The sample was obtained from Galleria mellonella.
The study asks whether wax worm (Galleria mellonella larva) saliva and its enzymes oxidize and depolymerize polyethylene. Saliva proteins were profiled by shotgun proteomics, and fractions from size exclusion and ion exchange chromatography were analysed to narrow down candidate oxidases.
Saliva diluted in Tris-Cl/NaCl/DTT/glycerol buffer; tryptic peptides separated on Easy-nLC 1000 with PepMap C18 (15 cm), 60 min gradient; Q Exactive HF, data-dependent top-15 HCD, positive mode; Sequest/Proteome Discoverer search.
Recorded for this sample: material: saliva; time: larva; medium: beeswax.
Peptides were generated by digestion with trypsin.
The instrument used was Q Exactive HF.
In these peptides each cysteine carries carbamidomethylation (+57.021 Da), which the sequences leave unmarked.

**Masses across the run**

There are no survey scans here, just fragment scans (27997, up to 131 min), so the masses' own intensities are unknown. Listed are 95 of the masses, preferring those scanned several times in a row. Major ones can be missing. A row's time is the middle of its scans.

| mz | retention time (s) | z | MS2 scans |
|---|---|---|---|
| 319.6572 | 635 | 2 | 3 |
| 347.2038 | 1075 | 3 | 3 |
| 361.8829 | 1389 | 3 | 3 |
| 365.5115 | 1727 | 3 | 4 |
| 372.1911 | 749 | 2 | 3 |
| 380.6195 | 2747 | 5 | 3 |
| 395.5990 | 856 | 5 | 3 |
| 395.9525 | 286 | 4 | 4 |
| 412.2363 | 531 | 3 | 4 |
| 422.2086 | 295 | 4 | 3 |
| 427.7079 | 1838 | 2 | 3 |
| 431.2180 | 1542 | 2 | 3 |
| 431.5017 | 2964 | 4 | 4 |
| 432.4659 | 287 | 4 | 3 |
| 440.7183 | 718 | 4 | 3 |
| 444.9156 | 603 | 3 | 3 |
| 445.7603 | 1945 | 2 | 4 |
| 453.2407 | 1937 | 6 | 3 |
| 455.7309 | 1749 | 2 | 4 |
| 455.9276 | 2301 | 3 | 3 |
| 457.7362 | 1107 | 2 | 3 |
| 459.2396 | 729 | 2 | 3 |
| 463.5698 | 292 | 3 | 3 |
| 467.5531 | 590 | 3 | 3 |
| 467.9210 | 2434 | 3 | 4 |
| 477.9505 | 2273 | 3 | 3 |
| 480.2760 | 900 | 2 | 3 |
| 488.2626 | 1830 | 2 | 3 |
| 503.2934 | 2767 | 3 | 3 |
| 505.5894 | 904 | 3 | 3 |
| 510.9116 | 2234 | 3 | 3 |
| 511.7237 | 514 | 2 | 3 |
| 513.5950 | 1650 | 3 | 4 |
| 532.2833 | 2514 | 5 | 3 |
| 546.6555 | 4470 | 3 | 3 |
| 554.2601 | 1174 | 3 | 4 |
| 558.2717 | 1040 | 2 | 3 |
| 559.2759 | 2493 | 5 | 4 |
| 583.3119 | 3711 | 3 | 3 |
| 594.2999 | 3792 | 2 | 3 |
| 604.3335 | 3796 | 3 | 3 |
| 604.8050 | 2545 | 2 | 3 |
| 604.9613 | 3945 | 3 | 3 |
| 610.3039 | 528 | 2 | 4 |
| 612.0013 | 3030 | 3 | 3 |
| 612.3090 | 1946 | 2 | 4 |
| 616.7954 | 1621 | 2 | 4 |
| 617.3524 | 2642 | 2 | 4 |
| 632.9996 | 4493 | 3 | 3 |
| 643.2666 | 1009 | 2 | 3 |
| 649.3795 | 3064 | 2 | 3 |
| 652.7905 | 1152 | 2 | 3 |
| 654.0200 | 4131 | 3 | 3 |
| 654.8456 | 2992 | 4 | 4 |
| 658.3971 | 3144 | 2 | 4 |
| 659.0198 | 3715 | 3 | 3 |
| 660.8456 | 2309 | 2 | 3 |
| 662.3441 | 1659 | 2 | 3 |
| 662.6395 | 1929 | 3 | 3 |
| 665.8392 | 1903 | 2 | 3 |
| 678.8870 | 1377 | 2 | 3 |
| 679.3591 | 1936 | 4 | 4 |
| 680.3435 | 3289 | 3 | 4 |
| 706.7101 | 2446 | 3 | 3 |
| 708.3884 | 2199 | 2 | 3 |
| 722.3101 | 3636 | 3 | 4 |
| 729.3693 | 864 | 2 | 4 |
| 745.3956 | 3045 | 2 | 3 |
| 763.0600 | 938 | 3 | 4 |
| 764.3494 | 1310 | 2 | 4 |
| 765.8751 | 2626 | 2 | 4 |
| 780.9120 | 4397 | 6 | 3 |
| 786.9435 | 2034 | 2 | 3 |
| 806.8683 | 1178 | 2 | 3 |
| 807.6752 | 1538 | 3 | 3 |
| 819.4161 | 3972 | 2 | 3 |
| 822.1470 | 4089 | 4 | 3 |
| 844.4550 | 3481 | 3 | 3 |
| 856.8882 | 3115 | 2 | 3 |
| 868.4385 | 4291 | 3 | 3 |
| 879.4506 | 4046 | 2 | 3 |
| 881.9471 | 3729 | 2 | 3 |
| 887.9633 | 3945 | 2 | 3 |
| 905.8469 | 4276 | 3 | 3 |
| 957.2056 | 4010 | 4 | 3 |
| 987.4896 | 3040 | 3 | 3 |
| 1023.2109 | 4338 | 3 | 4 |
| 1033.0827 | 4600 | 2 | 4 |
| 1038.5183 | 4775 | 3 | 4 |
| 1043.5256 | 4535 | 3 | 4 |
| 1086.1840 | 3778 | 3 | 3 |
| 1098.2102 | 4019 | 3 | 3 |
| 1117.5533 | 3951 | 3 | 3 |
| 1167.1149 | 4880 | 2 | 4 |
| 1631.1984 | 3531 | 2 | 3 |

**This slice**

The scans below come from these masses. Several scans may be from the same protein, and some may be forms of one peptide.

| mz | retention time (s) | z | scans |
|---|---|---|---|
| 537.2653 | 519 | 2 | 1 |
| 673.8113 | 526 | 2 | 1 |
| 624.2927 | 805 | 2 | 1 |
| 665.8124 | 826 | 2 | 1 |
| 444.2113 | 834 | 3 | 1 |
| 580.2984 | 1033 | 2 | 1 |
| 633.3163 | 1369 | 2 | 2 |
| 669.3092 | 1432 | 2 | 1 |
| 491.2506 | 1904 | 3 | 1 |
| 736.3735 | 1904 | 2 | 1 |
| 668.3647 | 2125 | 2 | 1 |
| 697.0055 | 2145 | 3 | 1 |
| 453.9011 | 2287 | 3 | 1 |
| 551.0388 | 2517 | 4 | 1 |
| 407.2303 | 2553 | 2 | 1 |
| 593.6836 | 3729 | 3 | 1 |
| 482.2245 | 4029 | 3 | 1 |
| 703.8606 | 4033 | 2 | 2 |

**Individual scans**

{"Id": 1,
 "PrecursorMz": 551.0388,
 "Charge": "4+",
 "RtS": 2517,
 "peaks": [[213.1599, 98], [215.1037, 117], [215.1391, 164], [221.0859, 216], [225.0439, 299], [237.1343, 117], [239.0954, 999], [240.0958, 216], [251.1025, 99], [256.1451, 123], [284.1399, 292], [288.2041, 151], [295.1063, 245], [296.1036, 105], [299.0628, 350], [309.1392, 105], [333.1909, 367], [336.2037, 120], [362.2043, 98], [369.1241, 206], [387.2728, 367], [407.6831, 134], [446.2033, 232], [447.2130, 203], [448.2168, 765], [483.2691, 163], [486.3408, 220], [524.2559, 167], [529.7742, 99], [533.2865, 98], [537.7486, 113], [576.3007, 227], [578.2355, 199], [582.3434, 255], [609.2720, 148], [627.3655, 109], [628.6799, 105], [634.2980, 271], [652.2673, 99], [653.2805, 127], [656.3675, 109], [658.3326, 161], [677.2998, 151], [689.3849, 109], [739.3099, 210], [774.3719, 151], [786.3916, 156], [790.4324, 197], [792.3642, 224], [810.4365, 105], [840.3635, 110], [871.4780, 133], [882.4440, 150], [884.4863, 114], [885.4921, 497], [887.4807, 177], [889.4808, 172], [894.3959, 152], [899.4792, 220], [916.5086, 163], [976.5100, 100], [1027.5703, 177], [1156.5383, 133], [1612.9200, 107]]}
Best candidate: FREPQQLKPWVGTWDASR
Estimated confidence: 90%
Explained peaks: y3 = 333.1909; y4 = 448.2168; y5 = 634.2980; y7 = 792.3642; b5 = 658.3326; b6 = 786.3916; b7 = 899.4792; b8 = 1027.5703; y5-NH3++ = 309.1392; b7-NH3 = 882.4440; a7 = 871.4780

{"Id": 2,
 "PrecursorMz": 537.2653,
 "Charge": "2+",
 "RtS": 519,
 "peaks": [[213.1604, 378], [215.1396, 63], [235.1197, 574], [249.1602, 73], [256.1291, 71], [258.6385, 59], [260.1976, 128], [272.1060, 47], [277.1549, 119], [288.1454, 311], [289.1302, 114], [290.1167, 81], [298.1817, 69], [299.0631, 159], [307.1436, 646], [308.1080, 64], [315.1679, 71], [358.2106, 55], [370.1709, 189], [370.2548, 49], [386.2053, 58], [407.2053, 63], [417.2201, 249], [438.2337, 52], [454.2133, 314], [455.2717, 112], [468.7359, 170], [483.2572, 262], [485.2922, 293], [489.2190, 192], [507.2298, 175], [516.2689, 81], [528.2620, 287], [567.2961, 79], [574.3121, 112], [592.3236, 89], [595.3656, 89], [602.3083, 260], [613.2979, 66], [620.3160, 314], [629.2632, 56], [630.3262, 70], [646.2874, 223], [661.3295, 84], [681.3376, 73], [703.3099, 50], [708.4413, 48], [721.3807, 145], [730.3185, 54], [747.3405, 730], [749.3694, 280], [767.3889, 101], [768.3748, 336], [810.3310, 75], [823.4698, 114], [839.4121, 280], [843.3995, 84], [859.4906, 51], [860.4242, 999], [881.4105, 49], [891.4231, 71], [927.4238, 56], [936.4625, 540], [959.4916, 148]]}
Best candidate: HPASNIFCK
Estimated confidence: 99%
Explained peaks: y2 = 307.1436; y3 = 454.2133; y4 = 567.2961; y5 = 681.3376; y6 = 768.3748; y7 = 839.4121; y8 = 936.4625; y8++ = 468.7359; b2 = 235.1197; b5 = 507.2298; b6 = 620.3160; b7 = 767.3889; b8 = 927.4238; y2-NH3 = 290.1167; b3-H2O = 288.1454; b5-H2O = 489.2190; b6-H2O = 602.3083; b7-H2O = 749.3694; a6 = 592.3236; precursor-H2O++ = 528.2620; internal PAS = 256.1291; internal FC = 308.1080; internal SNI = 315.1679; internal PASN = 370.1709; internal ASNI = 386.2053; internal PASNI = 483.2572; internal PASNIF = 630.3262
Probably mixed in: IVITNDQNR (2+, m/z 536.79): b2 = 213.1604; y3 = 417.2201; y6 = 747.3405; y7 = 860.4242; y8 = 959.4916

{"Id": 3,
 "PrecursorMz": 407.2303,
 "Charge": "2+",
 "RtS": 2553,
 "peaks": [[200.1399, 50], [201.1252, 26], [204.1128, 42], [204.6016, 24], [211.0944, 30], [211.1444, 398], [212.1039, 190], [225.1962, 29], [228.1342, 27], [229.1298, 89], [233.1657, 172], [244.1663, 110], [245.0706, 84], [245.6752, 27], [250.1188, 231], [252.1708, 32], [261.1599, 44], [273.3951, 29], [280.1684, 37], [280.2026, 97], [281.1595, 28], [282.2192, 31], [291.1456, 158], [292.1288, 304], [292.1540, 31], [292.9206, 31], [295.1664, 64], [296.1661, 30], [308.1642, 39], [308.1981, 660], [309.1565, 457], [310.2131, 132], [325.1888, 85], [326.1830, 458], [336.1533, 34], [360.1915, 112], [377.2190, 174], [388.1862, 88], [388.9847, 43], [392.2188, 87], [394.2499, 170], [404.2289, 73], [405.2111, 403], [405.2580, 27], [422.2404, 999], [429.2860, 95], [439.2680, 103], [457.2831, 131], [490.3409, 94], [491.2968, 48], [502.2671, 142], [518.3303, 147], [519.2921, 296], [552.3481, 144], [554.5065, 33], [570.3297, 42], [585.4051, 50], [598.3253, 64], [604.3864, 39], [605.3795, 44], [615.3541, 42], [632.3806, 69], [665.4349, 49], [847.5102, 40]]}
Best candidate: NPPIPLY
Estimated confidence: 98%
Explained peaks: y2 = 295.1664; y3 = 392.2188; b2 = 212.1039; b3 = 309.1565; b4 = 422.2404; b5 = 519.2921; b6 = 632.3806; b3-H2O = 291.1456; b3-NH3 = 292.1288; b4-H2O = 404.2289; b4-NH3 = 405.2111; b5-NH3 = 502.2671; b6-NH3 = 615.3541; a3 = 281.1595; a5 = 491.2968; a6 = 604.3864; internal PI = 211.1444; internal PPI = 308.1981

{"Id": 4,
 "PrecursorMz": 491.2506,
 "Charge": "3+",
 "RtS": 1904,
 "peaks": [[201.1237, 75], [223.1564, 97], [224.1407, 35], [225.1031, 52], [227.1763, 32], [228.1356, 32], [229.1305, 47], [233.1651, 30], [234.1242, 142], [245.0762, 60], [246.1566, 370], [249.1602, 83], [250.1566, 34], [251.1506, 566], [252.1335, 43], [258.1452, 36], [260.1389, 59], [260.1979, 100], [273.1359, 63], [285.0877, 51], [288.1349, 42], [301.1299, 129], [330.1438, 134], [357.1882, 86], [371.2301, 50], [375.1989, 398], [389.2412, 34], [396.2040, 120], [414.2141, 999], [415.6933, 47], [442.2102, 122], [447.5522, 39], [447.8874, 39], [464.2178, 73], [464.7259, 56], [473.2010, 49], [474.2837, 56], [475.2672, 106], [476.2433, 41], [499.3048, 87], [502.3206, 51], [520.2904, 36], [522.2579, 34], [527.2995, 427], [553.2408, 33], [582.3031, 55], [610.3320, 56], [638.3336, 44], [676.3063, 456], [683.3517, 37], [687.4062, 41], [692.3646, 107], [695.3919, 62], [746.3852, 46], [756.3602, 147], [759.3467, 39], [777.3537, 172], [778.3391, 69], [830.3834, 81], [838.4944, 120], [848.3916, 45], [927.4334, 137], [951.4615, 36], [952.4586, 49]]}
Best candidate: LHYIPATWDEAR
Estimated confidence: 99%
Explained peaks: y2 = 246.1566; y3 = 375.1989; y5 = 676.3063; y6 = 777.3537; y7 = 848.3916; b2 = 251.1506; b3 = 414.2141; b4 = 527.2995; b6 = 695.3919; y2-NH3 = 229.1305; y3-H2O = 357.1882; y4-NH3 = 473.2010; y5-NH3++ = 330.1438; y6-H2O = 759.3467; y7-H2O = 830.3834; y7-H2O++ = 415.6933; y8-H2O = 927.4334; y8-H2O++ = 464.2178; b3-H2O = 396.2040; a2 = 223.1564; a4 = 499.3048; internal DE = 245.0762; internal TW-CO = 260.1389; internal HY-CO = 273.1359; internal TW = 288.1349; internal HY = 301.1299

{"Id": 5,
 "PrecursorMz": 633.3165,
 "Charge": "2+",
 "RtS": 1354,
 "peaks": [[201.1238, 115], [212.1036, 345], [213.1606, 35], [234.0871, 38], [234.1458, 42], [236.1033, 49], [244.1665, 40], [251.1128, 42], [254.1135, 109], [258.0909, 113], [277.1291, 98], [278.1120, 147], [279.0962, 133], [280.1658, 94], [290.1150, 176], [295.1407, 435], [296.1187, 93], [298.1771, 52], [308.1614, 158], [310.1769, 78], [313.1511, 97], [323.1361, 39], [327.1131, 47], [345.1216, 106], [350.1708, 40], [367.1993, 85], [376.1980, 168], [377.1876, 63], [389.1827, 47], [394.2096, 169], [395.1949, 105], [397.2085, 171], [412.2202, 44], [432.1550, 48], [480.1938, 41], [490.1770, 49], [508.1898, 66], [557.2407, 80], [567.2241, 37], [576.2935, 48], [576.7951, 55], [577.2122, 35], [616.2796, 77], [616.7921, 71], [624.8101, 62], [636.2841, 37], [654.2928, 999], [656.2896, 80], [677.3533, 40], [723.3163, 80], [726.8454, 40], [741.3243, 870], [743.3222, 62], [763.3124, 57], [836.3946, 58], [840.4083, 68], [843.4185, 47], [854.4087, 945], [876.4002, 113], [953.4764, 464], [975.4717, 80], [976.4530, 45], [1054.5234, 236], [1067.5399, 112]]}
Best candidate: NPTVLSPCSYK
Estimated confidence: 99%
Explained peaks: y2 = 310.1769; y3 = 397.2085; y4 = 557.2407; y5 = 654.2928; y6 = 741.3243; y7 = 854.4087; y8 = 953.4764; y9 = 1054.5234; y10++ = 576.2935; b2 = 212.1036; b3 = 313.1511; b4 = 412.2202; y5-H2O = 636.2841; y6-H2O = 723.3163; y7-H2O = 836.3946; b3-H2O = 295.1407; b4-H2O = 394.2096; b4-NH3 = 395.1949; internal TV = 201.1238; internal VL = 213.1606; internal PC = 258.0909; internal PTV-H2O = 280.1658; internal PTV = 298.1771; internal SPC-H2O = 327.1131; internal SPC = 345.1216; internal SPCS = 432.1550; internal PCSY = 508.1898; y10++ iso1 = 576.7951

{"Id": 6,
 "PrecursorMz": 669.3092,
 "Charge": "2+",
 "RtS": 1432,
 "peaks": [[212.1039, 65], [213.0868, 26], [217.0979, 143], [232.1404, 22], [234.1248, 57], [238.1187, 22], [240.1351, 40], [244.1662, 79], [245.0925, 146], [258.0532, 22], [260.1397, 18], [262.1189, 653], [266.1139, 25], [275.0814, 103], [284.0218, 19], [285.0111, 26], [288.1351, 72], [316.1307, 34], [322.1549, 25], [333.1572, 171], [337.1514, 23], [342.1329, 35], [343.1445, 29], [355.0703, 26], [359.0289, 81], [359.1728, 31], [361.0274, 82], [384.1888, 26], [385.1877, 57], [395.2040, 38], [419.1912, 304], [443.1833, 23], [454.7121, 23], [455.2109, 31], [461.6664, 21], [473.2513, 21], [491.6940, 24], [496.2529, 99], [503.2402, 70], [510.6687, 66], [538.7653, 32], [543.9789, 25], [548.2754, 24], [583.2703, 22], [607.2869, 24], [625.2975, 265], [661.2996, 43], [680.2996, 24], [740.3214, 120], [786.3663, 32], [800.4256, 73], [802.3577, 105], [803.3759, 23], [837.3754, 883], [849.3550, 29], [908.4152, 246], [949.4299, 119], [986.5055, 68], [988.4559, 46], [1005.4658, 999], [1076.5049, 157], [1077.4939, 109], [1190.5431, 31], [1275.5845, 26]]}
Best candidate: FNAPAPDETYGR
Estimated confidence: 99%
Explained peaks: y2 = 232.1404; y3 = 395.2040; y4 = 496.2529; y5 = 625.2975; y6 = 740.3214; y7 = 837.3754; y7++ = 419.1912; y8 = 908.4152; y8++ = 454.7121; y9 = 1005.4658; y9++ = 503.2402; y10 = 1076.5049; y11 = 1190.5431; b2 = 262.1189; b3 = 333.1572; y5-H2O = 607.2869; b2-NH3 = 245.0925; b3-NH3 = 316.1307; a2 = 234.1248; internal PD = 213.0868; internal APA = 240.1351; internal PDE = 342.1329

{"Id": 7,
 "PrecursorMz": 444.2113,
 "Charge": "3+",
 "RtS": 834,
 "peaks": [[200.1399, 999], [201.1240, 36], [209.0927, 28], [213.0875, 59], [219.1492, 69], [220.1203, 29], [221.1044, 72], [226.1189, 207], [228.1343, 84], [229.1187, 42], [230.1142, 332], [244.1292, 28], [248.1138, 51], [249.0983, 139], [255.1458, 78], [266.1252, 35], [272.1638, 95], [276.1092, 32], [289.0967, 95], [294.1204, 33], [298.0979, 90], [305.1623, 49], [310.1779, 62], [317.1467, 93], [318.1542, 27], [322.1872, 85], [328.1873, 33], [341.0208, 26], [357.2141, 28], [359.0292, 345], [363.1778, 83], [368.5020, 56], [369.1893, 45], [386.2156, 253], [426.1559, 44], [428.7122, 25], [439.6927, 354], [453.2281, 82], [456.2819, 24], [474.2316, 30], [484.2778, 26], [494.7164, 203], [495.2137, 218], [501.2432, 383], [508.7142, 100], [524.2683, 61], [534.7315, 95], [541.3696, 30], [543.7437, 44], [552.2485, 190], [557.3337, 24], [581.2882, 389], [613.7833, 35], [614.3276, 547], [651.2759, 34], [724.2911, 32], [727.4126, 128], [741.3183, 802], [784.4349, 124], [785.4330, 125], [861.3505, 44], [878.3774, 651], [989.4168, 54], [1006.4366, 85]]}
Best candidate: NIPQHCGAMFR
Estimated confidence: 99%
Explained peaks: y2 = 322.1872; y3 = 453.2281; y4 = 524.2683; y5 = 581.2882; y6 = 741.3183; y8 = 1006.4366; y9++ = 552.2485; y9+++ = 368.5020; b2 = 228.1343; y2-NH3 = 305.1623; y6-NH3 = 724.2911; y8-NH3 = 989.4168; a2 = 200.1399; internal PQ = 226.1189; internal QH = 266.1252; internal CGA = 289.0967; internal HC = 298.0979; internal PQH = 363.1778; internal QHC = 426.1559

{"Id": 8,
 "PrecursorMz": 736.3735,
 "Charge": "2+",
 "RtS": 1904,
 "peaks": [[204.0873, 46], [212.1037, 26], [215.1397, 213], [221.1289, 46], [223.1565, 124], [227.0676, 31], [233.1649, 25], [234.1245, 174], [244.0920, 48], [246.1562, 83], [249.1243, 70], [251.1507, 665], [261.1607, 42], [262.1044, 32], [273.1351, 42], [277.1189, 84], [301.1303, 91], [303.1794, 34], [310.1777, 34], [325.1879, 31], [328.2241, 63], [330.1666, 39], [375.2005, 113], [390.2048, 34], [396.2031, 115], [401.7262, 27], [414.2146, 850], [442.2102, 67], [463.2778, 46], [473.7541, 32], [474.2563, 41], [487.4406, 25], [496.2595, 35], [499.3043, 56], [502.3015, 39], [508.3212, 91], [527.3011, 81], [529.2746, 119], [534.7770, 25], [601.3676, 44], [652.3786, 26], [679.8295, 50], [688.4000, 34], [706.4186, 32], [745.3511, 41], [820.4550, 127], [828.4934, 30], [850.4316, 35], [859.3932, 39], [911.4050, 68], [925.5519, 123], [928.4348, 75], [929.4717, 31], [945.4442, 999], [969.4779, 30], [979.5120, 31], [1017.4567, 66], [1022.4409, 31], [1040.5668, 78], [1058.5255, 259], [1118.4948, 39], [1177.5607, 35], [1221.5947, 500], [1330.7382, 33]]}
Same neutral mass as scan 4, at another charge and at about the same time. The peaks in common include scan 4's b2, b3, b4, y2 and y3.
Best candidate: LHYIPATWDEAR
Estimated confidence: 99%
Explained peaks: y2 = 246.1562; y3 = 375.2005; y8 = 945.4442; y9 = 1058.5255; y10 = 1221.5947; y11++ = 679.8295; b2 = 251.1507; b3 = 414.2146; b4 = 527.3011; b3-H2O = 396.2031; a2 = 223.1565; a4 = 499.3043; internal HY-CO = 273.1351; internal HY = 301.1303

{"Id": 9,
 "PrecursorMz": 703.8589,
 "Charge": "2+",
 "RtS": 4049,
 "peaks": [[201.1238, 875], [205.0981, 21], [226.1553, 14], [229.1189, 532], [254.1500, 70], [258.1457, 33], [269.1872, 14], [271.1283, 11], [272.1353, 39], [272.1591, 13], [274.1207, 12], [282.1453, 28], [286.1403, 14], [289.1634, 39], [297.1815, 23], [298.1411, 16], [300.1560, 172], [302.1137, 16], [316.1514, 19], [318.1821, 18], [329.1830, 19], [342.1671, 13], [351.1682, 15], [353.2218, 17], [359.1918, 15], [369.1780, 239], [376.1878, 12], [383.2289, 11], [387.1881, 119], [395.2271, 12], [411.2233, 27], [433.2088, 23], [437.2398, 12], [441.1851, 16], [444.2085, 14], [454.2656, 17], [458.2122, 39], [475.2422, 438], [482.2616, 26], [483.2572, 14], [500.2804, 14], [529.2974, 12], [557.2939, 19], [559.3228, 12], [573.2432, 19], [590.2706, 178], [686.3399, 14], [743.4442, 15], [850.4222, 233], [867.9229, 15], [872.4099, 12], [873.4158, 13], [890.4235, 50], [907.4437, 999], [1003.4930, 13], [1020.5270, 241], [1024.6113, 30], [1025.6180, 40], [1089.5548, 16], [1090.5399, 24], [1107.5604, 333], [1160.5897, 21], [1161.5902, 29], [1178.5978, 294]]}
Best candidate: DIASLGFLDWNR
Estimated confidence: 99%
Explained peaks: y2 = 289.1634; y3 = 475.2422; y4 = 590.2706; y6 = 850.4222; y7 = 907.4437; y8 = 1020.5270; y9 = 1107.5604; y10 = 1178.5978; b2 = 229.1189; b3 = 300.1560; b4 = 387.1881; b6 = 557.2939; y2-NH3 = 272.1353; y3-NH3 = 458.2122; y4-NH3 = 573.2432; y7-NH3 = 890.4235; y8-NH3 = 1003.4930; y9-H2O = 1089.5548; y9-NH3 = 1090.5399; y10-H2O = 1160.5897; b3-H2O = 282.1453; b4-H2O = 369.1780; b5-H2O = 482.2616; a2 = 201.1238; a3 = 272.1591; a4 = 359.1918; a6 = 529.2974; internal GF = 205.0981; internal SLG = 258.1457; internal DW-CO = 274.1207; internal DW = 302.1137; internal LGF = 318.1821; internal ASLG = 329.1830; internal FLD = 376.1878; internal GFLD = 433.2088; y10-H2O iso1 = 1161.5902

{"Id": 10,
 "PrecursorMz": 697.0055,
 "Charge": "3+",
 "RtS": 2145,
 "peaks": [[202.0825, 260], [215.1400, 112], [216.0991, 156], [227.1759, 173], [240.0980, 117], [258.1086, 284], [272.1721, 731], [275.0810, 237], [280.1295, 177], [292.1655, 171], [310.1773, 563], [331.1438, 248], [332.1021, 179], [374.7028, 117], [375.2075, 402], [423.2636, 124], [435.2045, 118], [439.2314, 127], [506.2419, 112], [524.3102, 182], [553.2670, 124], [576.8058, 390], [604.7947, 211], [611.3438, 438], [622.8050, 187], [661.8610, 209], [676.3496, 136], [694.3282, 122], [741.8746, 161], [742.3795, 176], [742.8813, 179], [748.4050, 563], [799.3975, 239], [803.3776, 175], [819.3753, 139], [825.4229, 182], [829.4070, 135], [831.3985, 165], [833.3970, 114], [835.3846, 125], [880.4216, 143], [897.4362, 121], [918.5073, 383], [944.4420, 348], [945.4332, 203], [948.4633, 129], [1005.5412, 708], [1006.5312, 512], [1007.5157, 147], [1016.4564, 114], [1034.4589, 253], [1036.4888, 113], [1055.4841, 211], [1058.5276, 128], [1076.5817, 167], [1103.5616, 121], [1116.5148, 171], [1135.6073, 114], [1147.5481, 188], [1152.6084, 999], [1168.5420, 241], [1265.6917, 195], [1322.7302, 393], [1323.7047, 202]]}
Best candidate: STSNTNCGIFSGIHSTIYK as its M+2 isotope
Estimated confidence: 95%
Explained peaks: y2 = 310.1773; y3 = 423.2636; y4 = 524.3102; y5 = 611.3438; y6 = 748.4050; y6++ = 374.7028; y8 = 918.5073; y9 = 1005.5412; y10 = 1152.6084; y10++ = 576.8058; y11 = 1265.6917; y12 = 1322.7302; y12++ = 661.8610; y13++ = 741.8746; y2-H2O = 292.1655; y16-H2O++ = 897.4362; b3-H2O = 258.1086; b17-H2O++ = 880.4216; internal CGI = 331.1438; internal NCG = 332.1021; internal IHST = 439.2314; y6++ iso1 = 375.2075; y13++ iso1 = 742.3795; y13++ iso2 = 742.8813

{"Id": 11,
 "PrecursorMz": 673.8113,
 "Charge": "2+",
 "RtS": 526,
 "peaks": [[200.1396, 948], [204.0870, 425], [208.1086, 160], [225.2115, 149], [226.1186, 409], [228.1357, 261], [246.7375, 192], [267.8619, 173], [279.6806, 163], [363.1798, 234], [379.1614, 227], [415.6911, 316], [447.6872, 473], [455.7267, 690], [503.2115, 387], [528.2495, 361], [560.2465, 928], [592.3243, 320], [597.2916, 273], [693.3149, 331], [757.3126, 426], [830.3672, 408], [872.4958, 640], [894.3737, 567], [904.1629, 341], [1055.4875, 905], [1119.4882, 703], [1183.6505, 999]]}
Compared with scan 7, this peptide measures about 16.00 Da heavier. Recurring here: scan 7's b2. Moved by the same mass, divided by the ion's charge: that scan's y6 to 757.3126, y9++ to 560.2465.
Best candidate: NIPQHCGAM[+15.9949]FR
Estimated confidence: 90%
Explained peaks: y6 = 757.3126; y6++ = 379.1614; y7 = 894.3737; y7++ = 447.6872; y9 = 1119.4882; y9++ = 560.2465; b2 = 228.1357; y6-CH4SO = 693.3149; y7-CH4SO++ = 415.6911; y8-NH3++ = 503.2115; y9-CH4SO = 1055.4875; y9-CH4SO++ = 528.2495; a2 = 200.1396; internal PQ = 226.1186; internal PQH = 363.1798

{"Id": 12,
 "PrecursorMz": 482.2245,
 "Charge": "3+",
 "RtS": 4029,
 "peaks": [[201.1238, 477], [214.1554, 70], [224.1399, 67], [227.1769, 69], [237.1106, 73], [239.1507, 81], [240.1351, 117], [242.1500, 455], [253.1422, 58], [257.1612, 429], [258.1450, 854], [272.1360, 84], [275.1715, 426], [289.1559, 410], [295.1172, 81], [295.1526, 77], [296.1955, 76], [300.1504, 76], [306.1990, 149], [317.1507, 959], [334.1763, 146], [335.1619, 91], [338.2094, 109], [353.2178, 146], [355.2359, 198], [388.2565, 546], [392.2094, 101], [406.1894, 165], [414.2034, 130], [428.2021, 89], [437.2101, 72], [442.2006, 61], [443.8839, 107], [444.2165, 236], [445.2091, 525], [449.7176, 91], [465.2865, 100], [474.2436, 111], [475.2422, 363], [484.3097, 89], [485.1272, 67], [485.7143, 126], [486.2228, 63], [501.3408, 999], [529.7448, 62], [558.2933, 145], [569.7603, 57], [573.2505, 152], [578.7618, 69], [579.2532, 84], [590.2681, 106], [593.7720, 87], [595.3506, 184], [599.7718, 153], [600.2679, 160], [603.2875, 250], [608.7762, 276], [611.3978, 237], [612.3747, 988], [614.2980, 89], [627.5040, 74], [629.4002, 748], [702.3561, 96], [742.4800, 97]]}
Best candidate: DIASLGFLDWNR plus a calcium ion in place of two protons (+37.947 Da), site not determined
Estimated confidence: 30%
Explained peaks: y3 = 475.2422; y8++ = 529.7448; y9++ = 573.2505; y10++ = 608.7762; y10+++ = 406.1894; y11+++ = 443.8839; b3 = 300.1504; y2-NH3 = 272.1360; y10-H2O++ = 599.7718; y10-NH3++ = 600.2679; a2 = 201.1238

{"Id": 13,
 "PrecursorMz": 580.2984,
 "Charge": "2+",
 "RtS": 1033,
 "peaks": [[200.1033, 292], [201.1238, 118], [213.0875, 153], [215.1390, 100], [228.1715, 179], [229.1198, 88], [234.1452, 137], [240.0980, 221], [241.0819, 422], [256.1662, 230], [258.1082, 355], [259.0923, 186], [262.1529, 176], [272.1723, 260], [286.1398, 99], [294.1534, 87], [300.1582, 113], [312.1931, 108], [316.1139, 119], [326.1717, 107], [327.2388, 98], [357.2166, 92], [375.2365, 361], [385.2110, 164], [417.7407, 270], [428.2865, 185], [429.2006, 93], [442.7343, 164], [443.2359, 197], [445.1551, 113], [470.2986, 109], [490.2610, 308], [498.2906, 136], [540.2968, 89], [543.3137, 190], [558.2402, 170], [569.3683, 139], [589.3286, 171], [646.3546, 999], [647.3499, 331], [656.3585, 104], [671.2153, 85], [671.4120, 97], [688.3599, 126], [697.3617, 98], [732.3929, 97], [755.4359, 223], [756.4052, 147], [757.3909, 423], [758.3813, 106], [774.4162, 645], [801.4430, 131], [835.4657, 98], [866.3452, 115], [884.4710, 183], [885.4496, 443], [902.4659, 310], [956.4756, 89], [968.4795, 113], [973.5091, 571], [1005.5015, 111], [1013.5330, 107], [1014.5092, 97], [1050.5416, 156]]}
Best candidate: VKVELGEEEQ
Estimated confidence: 90%
Explained peaks: b2 = 228.1715; b3 = 327.2388; b5 = 569.3683; b7 = 755.4359; b8 = 884.4710; b8++ = 442.7343; b9 = 1013.5330; y2-H2O = 258.1082; y2-NH3 = 259.0923

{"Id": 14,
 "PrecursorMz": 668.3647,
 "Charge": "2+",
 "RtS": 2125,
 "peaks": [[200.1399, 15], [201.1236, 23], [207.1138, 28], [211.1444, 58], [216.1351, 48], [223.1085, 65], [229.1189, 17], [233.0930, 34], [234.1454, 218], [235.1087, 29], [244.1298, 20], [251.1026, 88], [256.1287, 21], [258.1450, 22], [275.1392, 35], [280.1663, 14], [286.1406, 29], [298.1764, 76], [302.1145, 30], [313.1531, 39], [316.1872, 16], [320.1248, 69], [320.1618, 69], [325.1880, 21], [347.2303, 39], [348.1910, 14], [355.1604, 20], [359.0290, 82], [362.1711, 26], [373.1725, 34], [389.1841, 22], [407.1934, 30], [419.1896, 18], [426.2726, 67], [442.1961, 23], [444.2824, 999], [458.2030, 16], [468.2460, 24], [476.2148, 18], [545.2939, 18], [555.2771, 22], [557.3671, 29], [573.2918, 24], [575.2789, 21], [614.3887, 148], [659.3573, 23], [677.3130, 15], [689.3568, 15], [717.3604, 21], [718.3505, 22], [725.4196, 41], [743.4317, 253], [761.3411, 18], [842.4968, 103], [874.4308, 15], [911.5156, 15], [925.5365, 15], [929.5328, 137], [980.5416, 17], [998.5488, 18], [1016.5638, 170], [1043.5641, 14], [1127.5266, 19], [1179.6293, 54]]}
Best candidate: GVYSSVEGIPLSK
Estimated confidence: 99%
Explained peaks: y2 = 234.1454; y3 = 347.2303; y4 = 444.2824; y5 = 557.3671; y6 = 614.3887; y7 = 743.4317; y8 = 842.4968; y9 = 929.5328; y10 = 1016.5638; y11 = 1179.6293; b3 = 320.1618; b4 = 407.1934; y2-H2O = 216.1351; y4-H2O = 426.2726; y7-H2O = 725.4196; y9-H2O = 911.5156; y10-H2O = 998.5488; b4-H2O = 389.1841; b5-H2O = 476.2148; b6-H2O = 575.2789; b8-H2O = 761.3411; b9-H2O = 874.4308; precursor-H2O++ = 659.3573; internal LS = 201.1236; internal IP = 211.1444; internal YS-CO = 223.1085; internal VE = 229.1189; internal YS-H2O = 233.0930; internal YS = 251.1026; internal PLS-H2O = 280.1663; internal VEG = 286.1406; internal PLS = 298.1764; internal SVEG = 373.1725

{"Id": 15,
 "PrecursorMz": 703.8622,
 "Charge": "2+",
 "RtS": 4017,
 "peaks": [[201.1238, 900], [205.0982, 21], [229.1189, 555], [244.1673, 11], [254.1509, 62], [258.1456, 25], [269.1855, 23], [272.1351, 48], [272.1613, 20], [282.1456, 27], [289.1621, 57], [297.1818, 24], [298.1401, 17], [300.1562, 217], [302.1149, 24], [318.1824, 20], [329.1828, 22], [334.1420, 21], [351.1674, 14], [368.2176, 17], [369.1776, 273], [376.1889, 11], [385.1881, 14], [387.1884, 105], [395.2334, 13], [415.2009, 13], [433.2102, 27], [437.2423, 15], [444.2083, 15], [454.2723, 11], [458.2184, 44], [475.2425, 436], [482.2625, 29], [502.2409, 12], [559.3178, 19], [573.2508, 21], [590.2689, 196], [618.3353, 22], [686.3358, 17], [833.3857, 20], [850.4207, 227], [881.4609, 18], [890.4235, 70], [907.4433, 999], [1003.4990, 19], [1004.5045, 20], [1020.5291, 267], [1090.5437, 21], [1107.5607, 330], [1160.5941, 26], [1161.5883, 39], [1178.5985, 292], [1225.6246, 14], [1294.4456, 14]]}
Same precursor as scan 9. Recurring here: that scan's y2, y3, y4, y6, y7, y8, y9 and y10.
Best candidate: DIASLGFLDWNR
Estimated confidence: 99%
Explained peaks: y2 = 289.1621; y3 = 475.2425; y4 = 590.2689; y6 = 850.4207; y7 = 907.4433; y8 = 1020.5291; y9 = 1107.5607; y10 = 1178.5985; b2 = 229.1189; b3 = 300.1562; b4 = 387.1884; y2-NH3 = 272.1351; y3-NH3 = 458.2184; y7-NH3 = 890.4235; y8-NH3 = 1003.4990; y9-NH3 = 1090.5437; y10-H2O = 1160.5941; b3-H2O = 282.1456; b4-H2O = 369.1776; b5-H2O = 482.2625; a2 = 201.1238; a3 = 272.1613; internal GF = 205.0982; internal SLG = 258.1456; internal DW = 302.1149; internal LGF = 318.1824; internal ASLG = 329.1828; internal FLD = 376.1889; internal LDW = 415.2009; internal GFLD = 433.2102; y8-NH3 iso1 = 1004.5045

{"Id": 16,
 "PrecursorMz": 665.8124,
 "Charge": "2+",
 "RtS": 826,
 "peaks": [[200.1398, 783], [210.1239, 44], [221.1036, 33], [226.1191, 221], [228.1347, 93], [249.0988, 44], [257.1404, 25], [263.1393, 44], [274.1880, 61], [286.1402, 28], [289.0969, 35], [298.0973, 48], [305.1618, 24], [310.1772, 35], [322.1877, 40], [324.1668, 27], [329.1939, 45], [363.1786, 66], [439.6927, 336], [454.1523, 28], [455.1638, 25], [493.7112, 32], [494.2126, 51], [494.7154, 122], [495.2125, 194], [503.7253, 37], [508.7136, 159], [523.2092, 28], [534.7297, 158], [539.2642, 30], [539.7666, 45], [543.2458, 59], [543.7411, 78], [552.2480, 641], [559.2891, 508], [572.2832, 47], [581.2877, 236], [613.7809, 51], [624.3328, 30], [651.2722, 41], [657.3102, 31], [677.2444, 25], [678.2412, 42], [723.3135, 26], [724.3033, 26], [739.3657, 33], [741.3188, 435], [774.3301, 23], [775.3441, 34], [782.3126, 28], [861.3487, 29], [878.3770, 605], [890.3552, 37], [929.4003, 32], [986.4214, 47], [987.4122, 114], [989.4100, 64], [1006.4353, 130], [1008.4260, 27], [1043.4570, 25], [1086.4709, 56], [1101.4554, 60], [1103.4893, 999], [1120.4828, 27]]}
Same neutral mass as scan 7, in a different charge state and at about the same time. The peaks in common include scan 7's b2, y2, y5, y6, y8 and y9++.
Best candidate: NIPQHCGAMFR
Estimated confidence: 99%
Explained peaks: y2 = 322.1877; y5 = 581.2877; y6 = 741.3188; y8 = 1006.4353; y8++ = 503.7253; y9 = 1103.4893; y9++ = 552.2480; b2 = 228.1347; y2-NH3 = 305.1618; y7-NH3 = 861.3487; y8-NH3 = 989.4100; y8-NH3++ = 495.2125; y9-NH3 = 1086.4709; b2-H2O = 210.1239; a2 = 200.1398; internal PQ = 226.1191; internal CGA = 289.0969; internal HC = 298.0973; internal PQH = 363.1786; internal PQHC = 523.2092; internal PQHCGA = 651.2722

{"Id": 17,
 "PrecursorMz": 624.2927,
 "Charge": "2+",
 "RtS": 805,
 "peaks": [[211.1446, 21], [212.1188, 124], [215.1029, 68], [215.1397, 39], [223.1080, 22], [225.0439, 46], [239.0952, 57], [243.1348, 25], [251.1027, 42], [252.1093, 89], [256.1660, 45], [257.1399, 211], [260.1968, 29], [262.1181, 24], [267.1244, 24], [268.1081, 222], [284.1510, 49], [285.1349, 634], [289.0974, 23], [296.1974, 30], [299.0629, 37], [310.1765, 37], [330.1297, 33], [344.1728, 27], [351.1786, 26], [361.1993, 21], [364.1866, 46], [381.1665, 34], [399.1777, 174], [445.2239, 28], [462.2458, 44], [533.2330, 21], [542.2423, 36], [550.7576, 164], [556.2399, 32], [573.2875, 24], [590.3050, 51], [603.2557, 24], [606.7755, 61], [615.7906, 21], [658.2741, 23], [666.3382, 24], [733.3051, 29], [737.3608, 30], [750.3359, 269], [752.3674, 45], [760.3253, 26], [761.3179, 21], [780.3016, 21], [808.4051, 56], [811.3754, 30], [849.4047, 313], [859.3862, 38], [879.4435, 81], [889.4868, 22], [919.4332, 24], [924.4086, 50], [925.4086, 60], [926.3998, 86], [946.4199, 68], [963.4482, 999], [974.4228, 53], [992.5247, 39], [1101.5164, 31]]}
Best candidate: FHNVCQTWR
Estimated confidence: 99%
Explained peaks: y2 = 361.1993; y3 = 462.2458; y4 = 590.3050; y5 = 750.3359; y6 = 849.4047; y7 = 963.4482; y8++ = 550.7576; b2 = 285.1349; b3 = 399.1777; b5 = 658.2741; y2-NH3 = 344.1728; y3-NH3 = 445.2239; y5-NH3 = 733.3051; y7-NH3 = 946.4199; y8-NH3++ = 542.2423; b2-H2O = 267.1244; b3-H2O = 381.1665; a2 = 257.1399; internal HN = 252.1093; internal CQ = 289.0974; internal HNV = 351.1786

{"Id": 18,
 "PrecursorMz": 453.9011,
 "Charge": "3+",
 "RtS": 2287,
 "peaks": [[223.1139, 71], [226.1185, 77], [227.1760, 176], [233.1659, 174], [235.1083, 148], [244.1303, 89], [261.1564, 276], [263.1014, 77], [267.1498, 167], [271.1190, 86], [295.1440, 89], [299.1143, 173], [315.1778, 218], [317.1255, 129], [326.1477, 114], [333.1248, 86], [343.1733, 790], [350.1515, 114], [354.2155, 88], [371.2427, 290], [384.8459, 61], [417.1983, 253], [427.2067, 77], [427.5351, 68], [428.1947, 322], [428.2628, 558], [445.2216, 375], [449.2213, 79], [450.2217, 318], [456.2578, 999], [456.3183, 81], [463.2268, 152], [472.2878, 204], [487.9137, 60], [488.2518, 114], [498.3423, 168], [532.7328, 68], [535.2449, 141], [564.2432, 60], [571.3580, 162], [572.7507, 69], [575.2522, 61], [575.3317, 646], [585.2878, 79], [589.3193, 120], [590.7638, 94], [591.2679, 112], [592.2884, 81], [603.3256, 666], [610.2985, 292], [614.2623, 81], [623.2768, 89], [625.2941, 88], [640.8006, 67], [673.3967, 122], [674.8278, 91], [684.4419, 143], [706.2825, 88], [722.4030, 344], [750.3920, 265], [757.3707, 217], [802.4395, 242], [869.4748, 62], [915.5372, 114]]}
Best candidate: unknown

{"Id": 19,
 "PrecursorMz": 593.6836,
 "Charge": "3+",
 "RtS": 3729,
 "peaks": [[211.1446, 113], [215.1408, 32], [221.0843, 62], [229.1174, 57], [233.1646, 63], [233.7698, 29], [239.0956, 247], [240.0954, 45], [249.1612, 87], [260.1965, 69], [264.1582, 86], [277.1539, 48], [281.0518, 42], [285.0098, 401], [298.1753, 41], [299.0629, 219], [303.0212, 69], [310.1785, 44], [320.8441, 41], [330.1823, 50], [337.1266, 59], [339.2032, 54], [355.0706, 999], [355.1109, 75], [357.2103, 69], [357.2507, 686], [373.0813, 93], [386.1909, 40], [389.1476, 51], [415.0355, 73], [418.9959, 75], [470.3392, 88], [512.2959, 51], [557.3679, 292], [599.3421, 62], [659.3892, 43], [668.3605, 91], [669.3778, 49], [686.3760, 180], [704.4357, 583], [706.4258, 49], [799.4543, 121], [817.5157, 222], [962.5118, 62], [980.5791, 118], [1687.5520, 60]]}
Best candidate: IDKLESIYLFSLPIK
Estimated confidence: 99%
Explained peaks: y2 = 260.1965; y3 = 357.2507; y4 = 470.3392; y5 = 557.3679; y6 = 704.4357; y7 = 817.5157; y8 = 980.5791; b2 = 229.1174; b3 = 357.2103; b5 = 599.3421; b6 = 686.3760; b7 = 799.4543; b8 = 962.5118; b3-H2O = 339.2032; b6-H2O = 668.3605; internal LP = 211.1446; internal IY-CO = 249.1612; internal IY = 277.1539; internal SLP = 298.1753

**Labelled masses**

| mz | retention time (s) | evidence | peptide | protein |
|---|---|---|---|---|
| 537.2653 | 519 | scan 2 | HPASNIFCK | Uncharacterized protein LOC113523409 (A0ABM3N6Z2) |
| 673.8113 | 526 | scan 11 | NIPQHCGAM[+15.9949]FR | Uncharacterized protein LOC113523409 (A0ABM3N6Z2) |
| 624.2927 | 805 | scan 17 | FHNVCQTWR | Uncharacterized protein LOC113523409 (A0ABM3N6Z2) |
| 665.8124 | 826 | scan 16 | NIPQHCGAMFR | Uncharacterized protein LOC113523409 (A0ABM3N6Z2) |
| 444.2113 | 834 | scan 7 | NIPQHCGAMFR | Uncharacterized protein LOC113523409 (A0ABM3N6Z2) |
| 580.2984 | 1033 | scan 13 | VKVELGEEEQ | Rab GDP dissociation inhibitor (A0A6J1X9L7) |
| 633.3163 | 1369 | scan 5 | NPTVLSPCSYK | Uncharacterized protein LOC113523409 (A0ABM3N6Z2) |
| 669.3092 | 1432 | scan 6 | FNAPAPDETYGR | Rab GDP dissociation inhibitor (A0A6J1X9L7) |
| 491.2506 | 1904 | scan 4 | LHYIPATWDEAR | Uncharacterized protein LOC113523409 (A0ABM3N6Z2) |
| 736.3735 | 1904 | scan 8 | LHYIPATWDEAR | Uncharacterized protein LOC113523409 (A0ABM3N6Z2) |
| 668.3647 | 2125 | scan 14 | GVYSSVEGIPLSK | Uncharacterized protein LOC113523409 (A0ABM3N6Z2) |
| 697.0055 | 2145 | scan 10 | STSNTNCGIFSGIHSTIYK as its M+2 isotope | Uncharacterized protein LOC113523409 (A0ABM3N6Z2) |
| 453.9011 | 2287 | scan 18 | no label | - |
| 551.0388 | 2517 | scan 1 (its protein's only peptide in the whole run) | FREPQQLKPWVGTWDASR | Carboxylic ester hydrolase (A0ABM3MPE6) (rests on one peptide) |
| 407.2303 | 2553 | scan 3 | NPPIPLY | Uncharacterized protein LOC113523409 (A0ABM3N6Z2) |
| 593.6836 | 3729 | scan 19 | IDKLESIYLFSLPIK | RpS2e |
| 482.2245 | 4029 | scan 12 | DIASLGFLDWNR + a calcium ion in place of two protons (+37.947 Da) (site open) (only a guess) | Uncharacterized protein LOC113523409 (A0ABM3N6Z2), if the peptide is right |
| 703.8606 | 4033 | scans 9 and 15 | DIASLGFLDWNR | Uncharacterized protein LOC113523409 (A0ABM3N6Z2) |

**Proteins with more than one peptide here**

- Scans 2, 3, 4, 5, 7, 8, 9, 10, 11, 14, 15, 16 and 17: 9 peptides of Uncharacterized protein LOC113523409 (LOC113523409, A0ABM3N6Z2). These scans cover residues 223-245, 272-282, 331-342, 371-402, 473-481, 513-521 and 733-739 of its 739 residues. Scan 12 may belong here too.
- Scans 6 and 13: 2 peptides of Rab GDP dissociation inhibitor (LOC113523395, A0A6J1X9L7). These scans cover residues 56-67 and 434-443 of its 443 residues.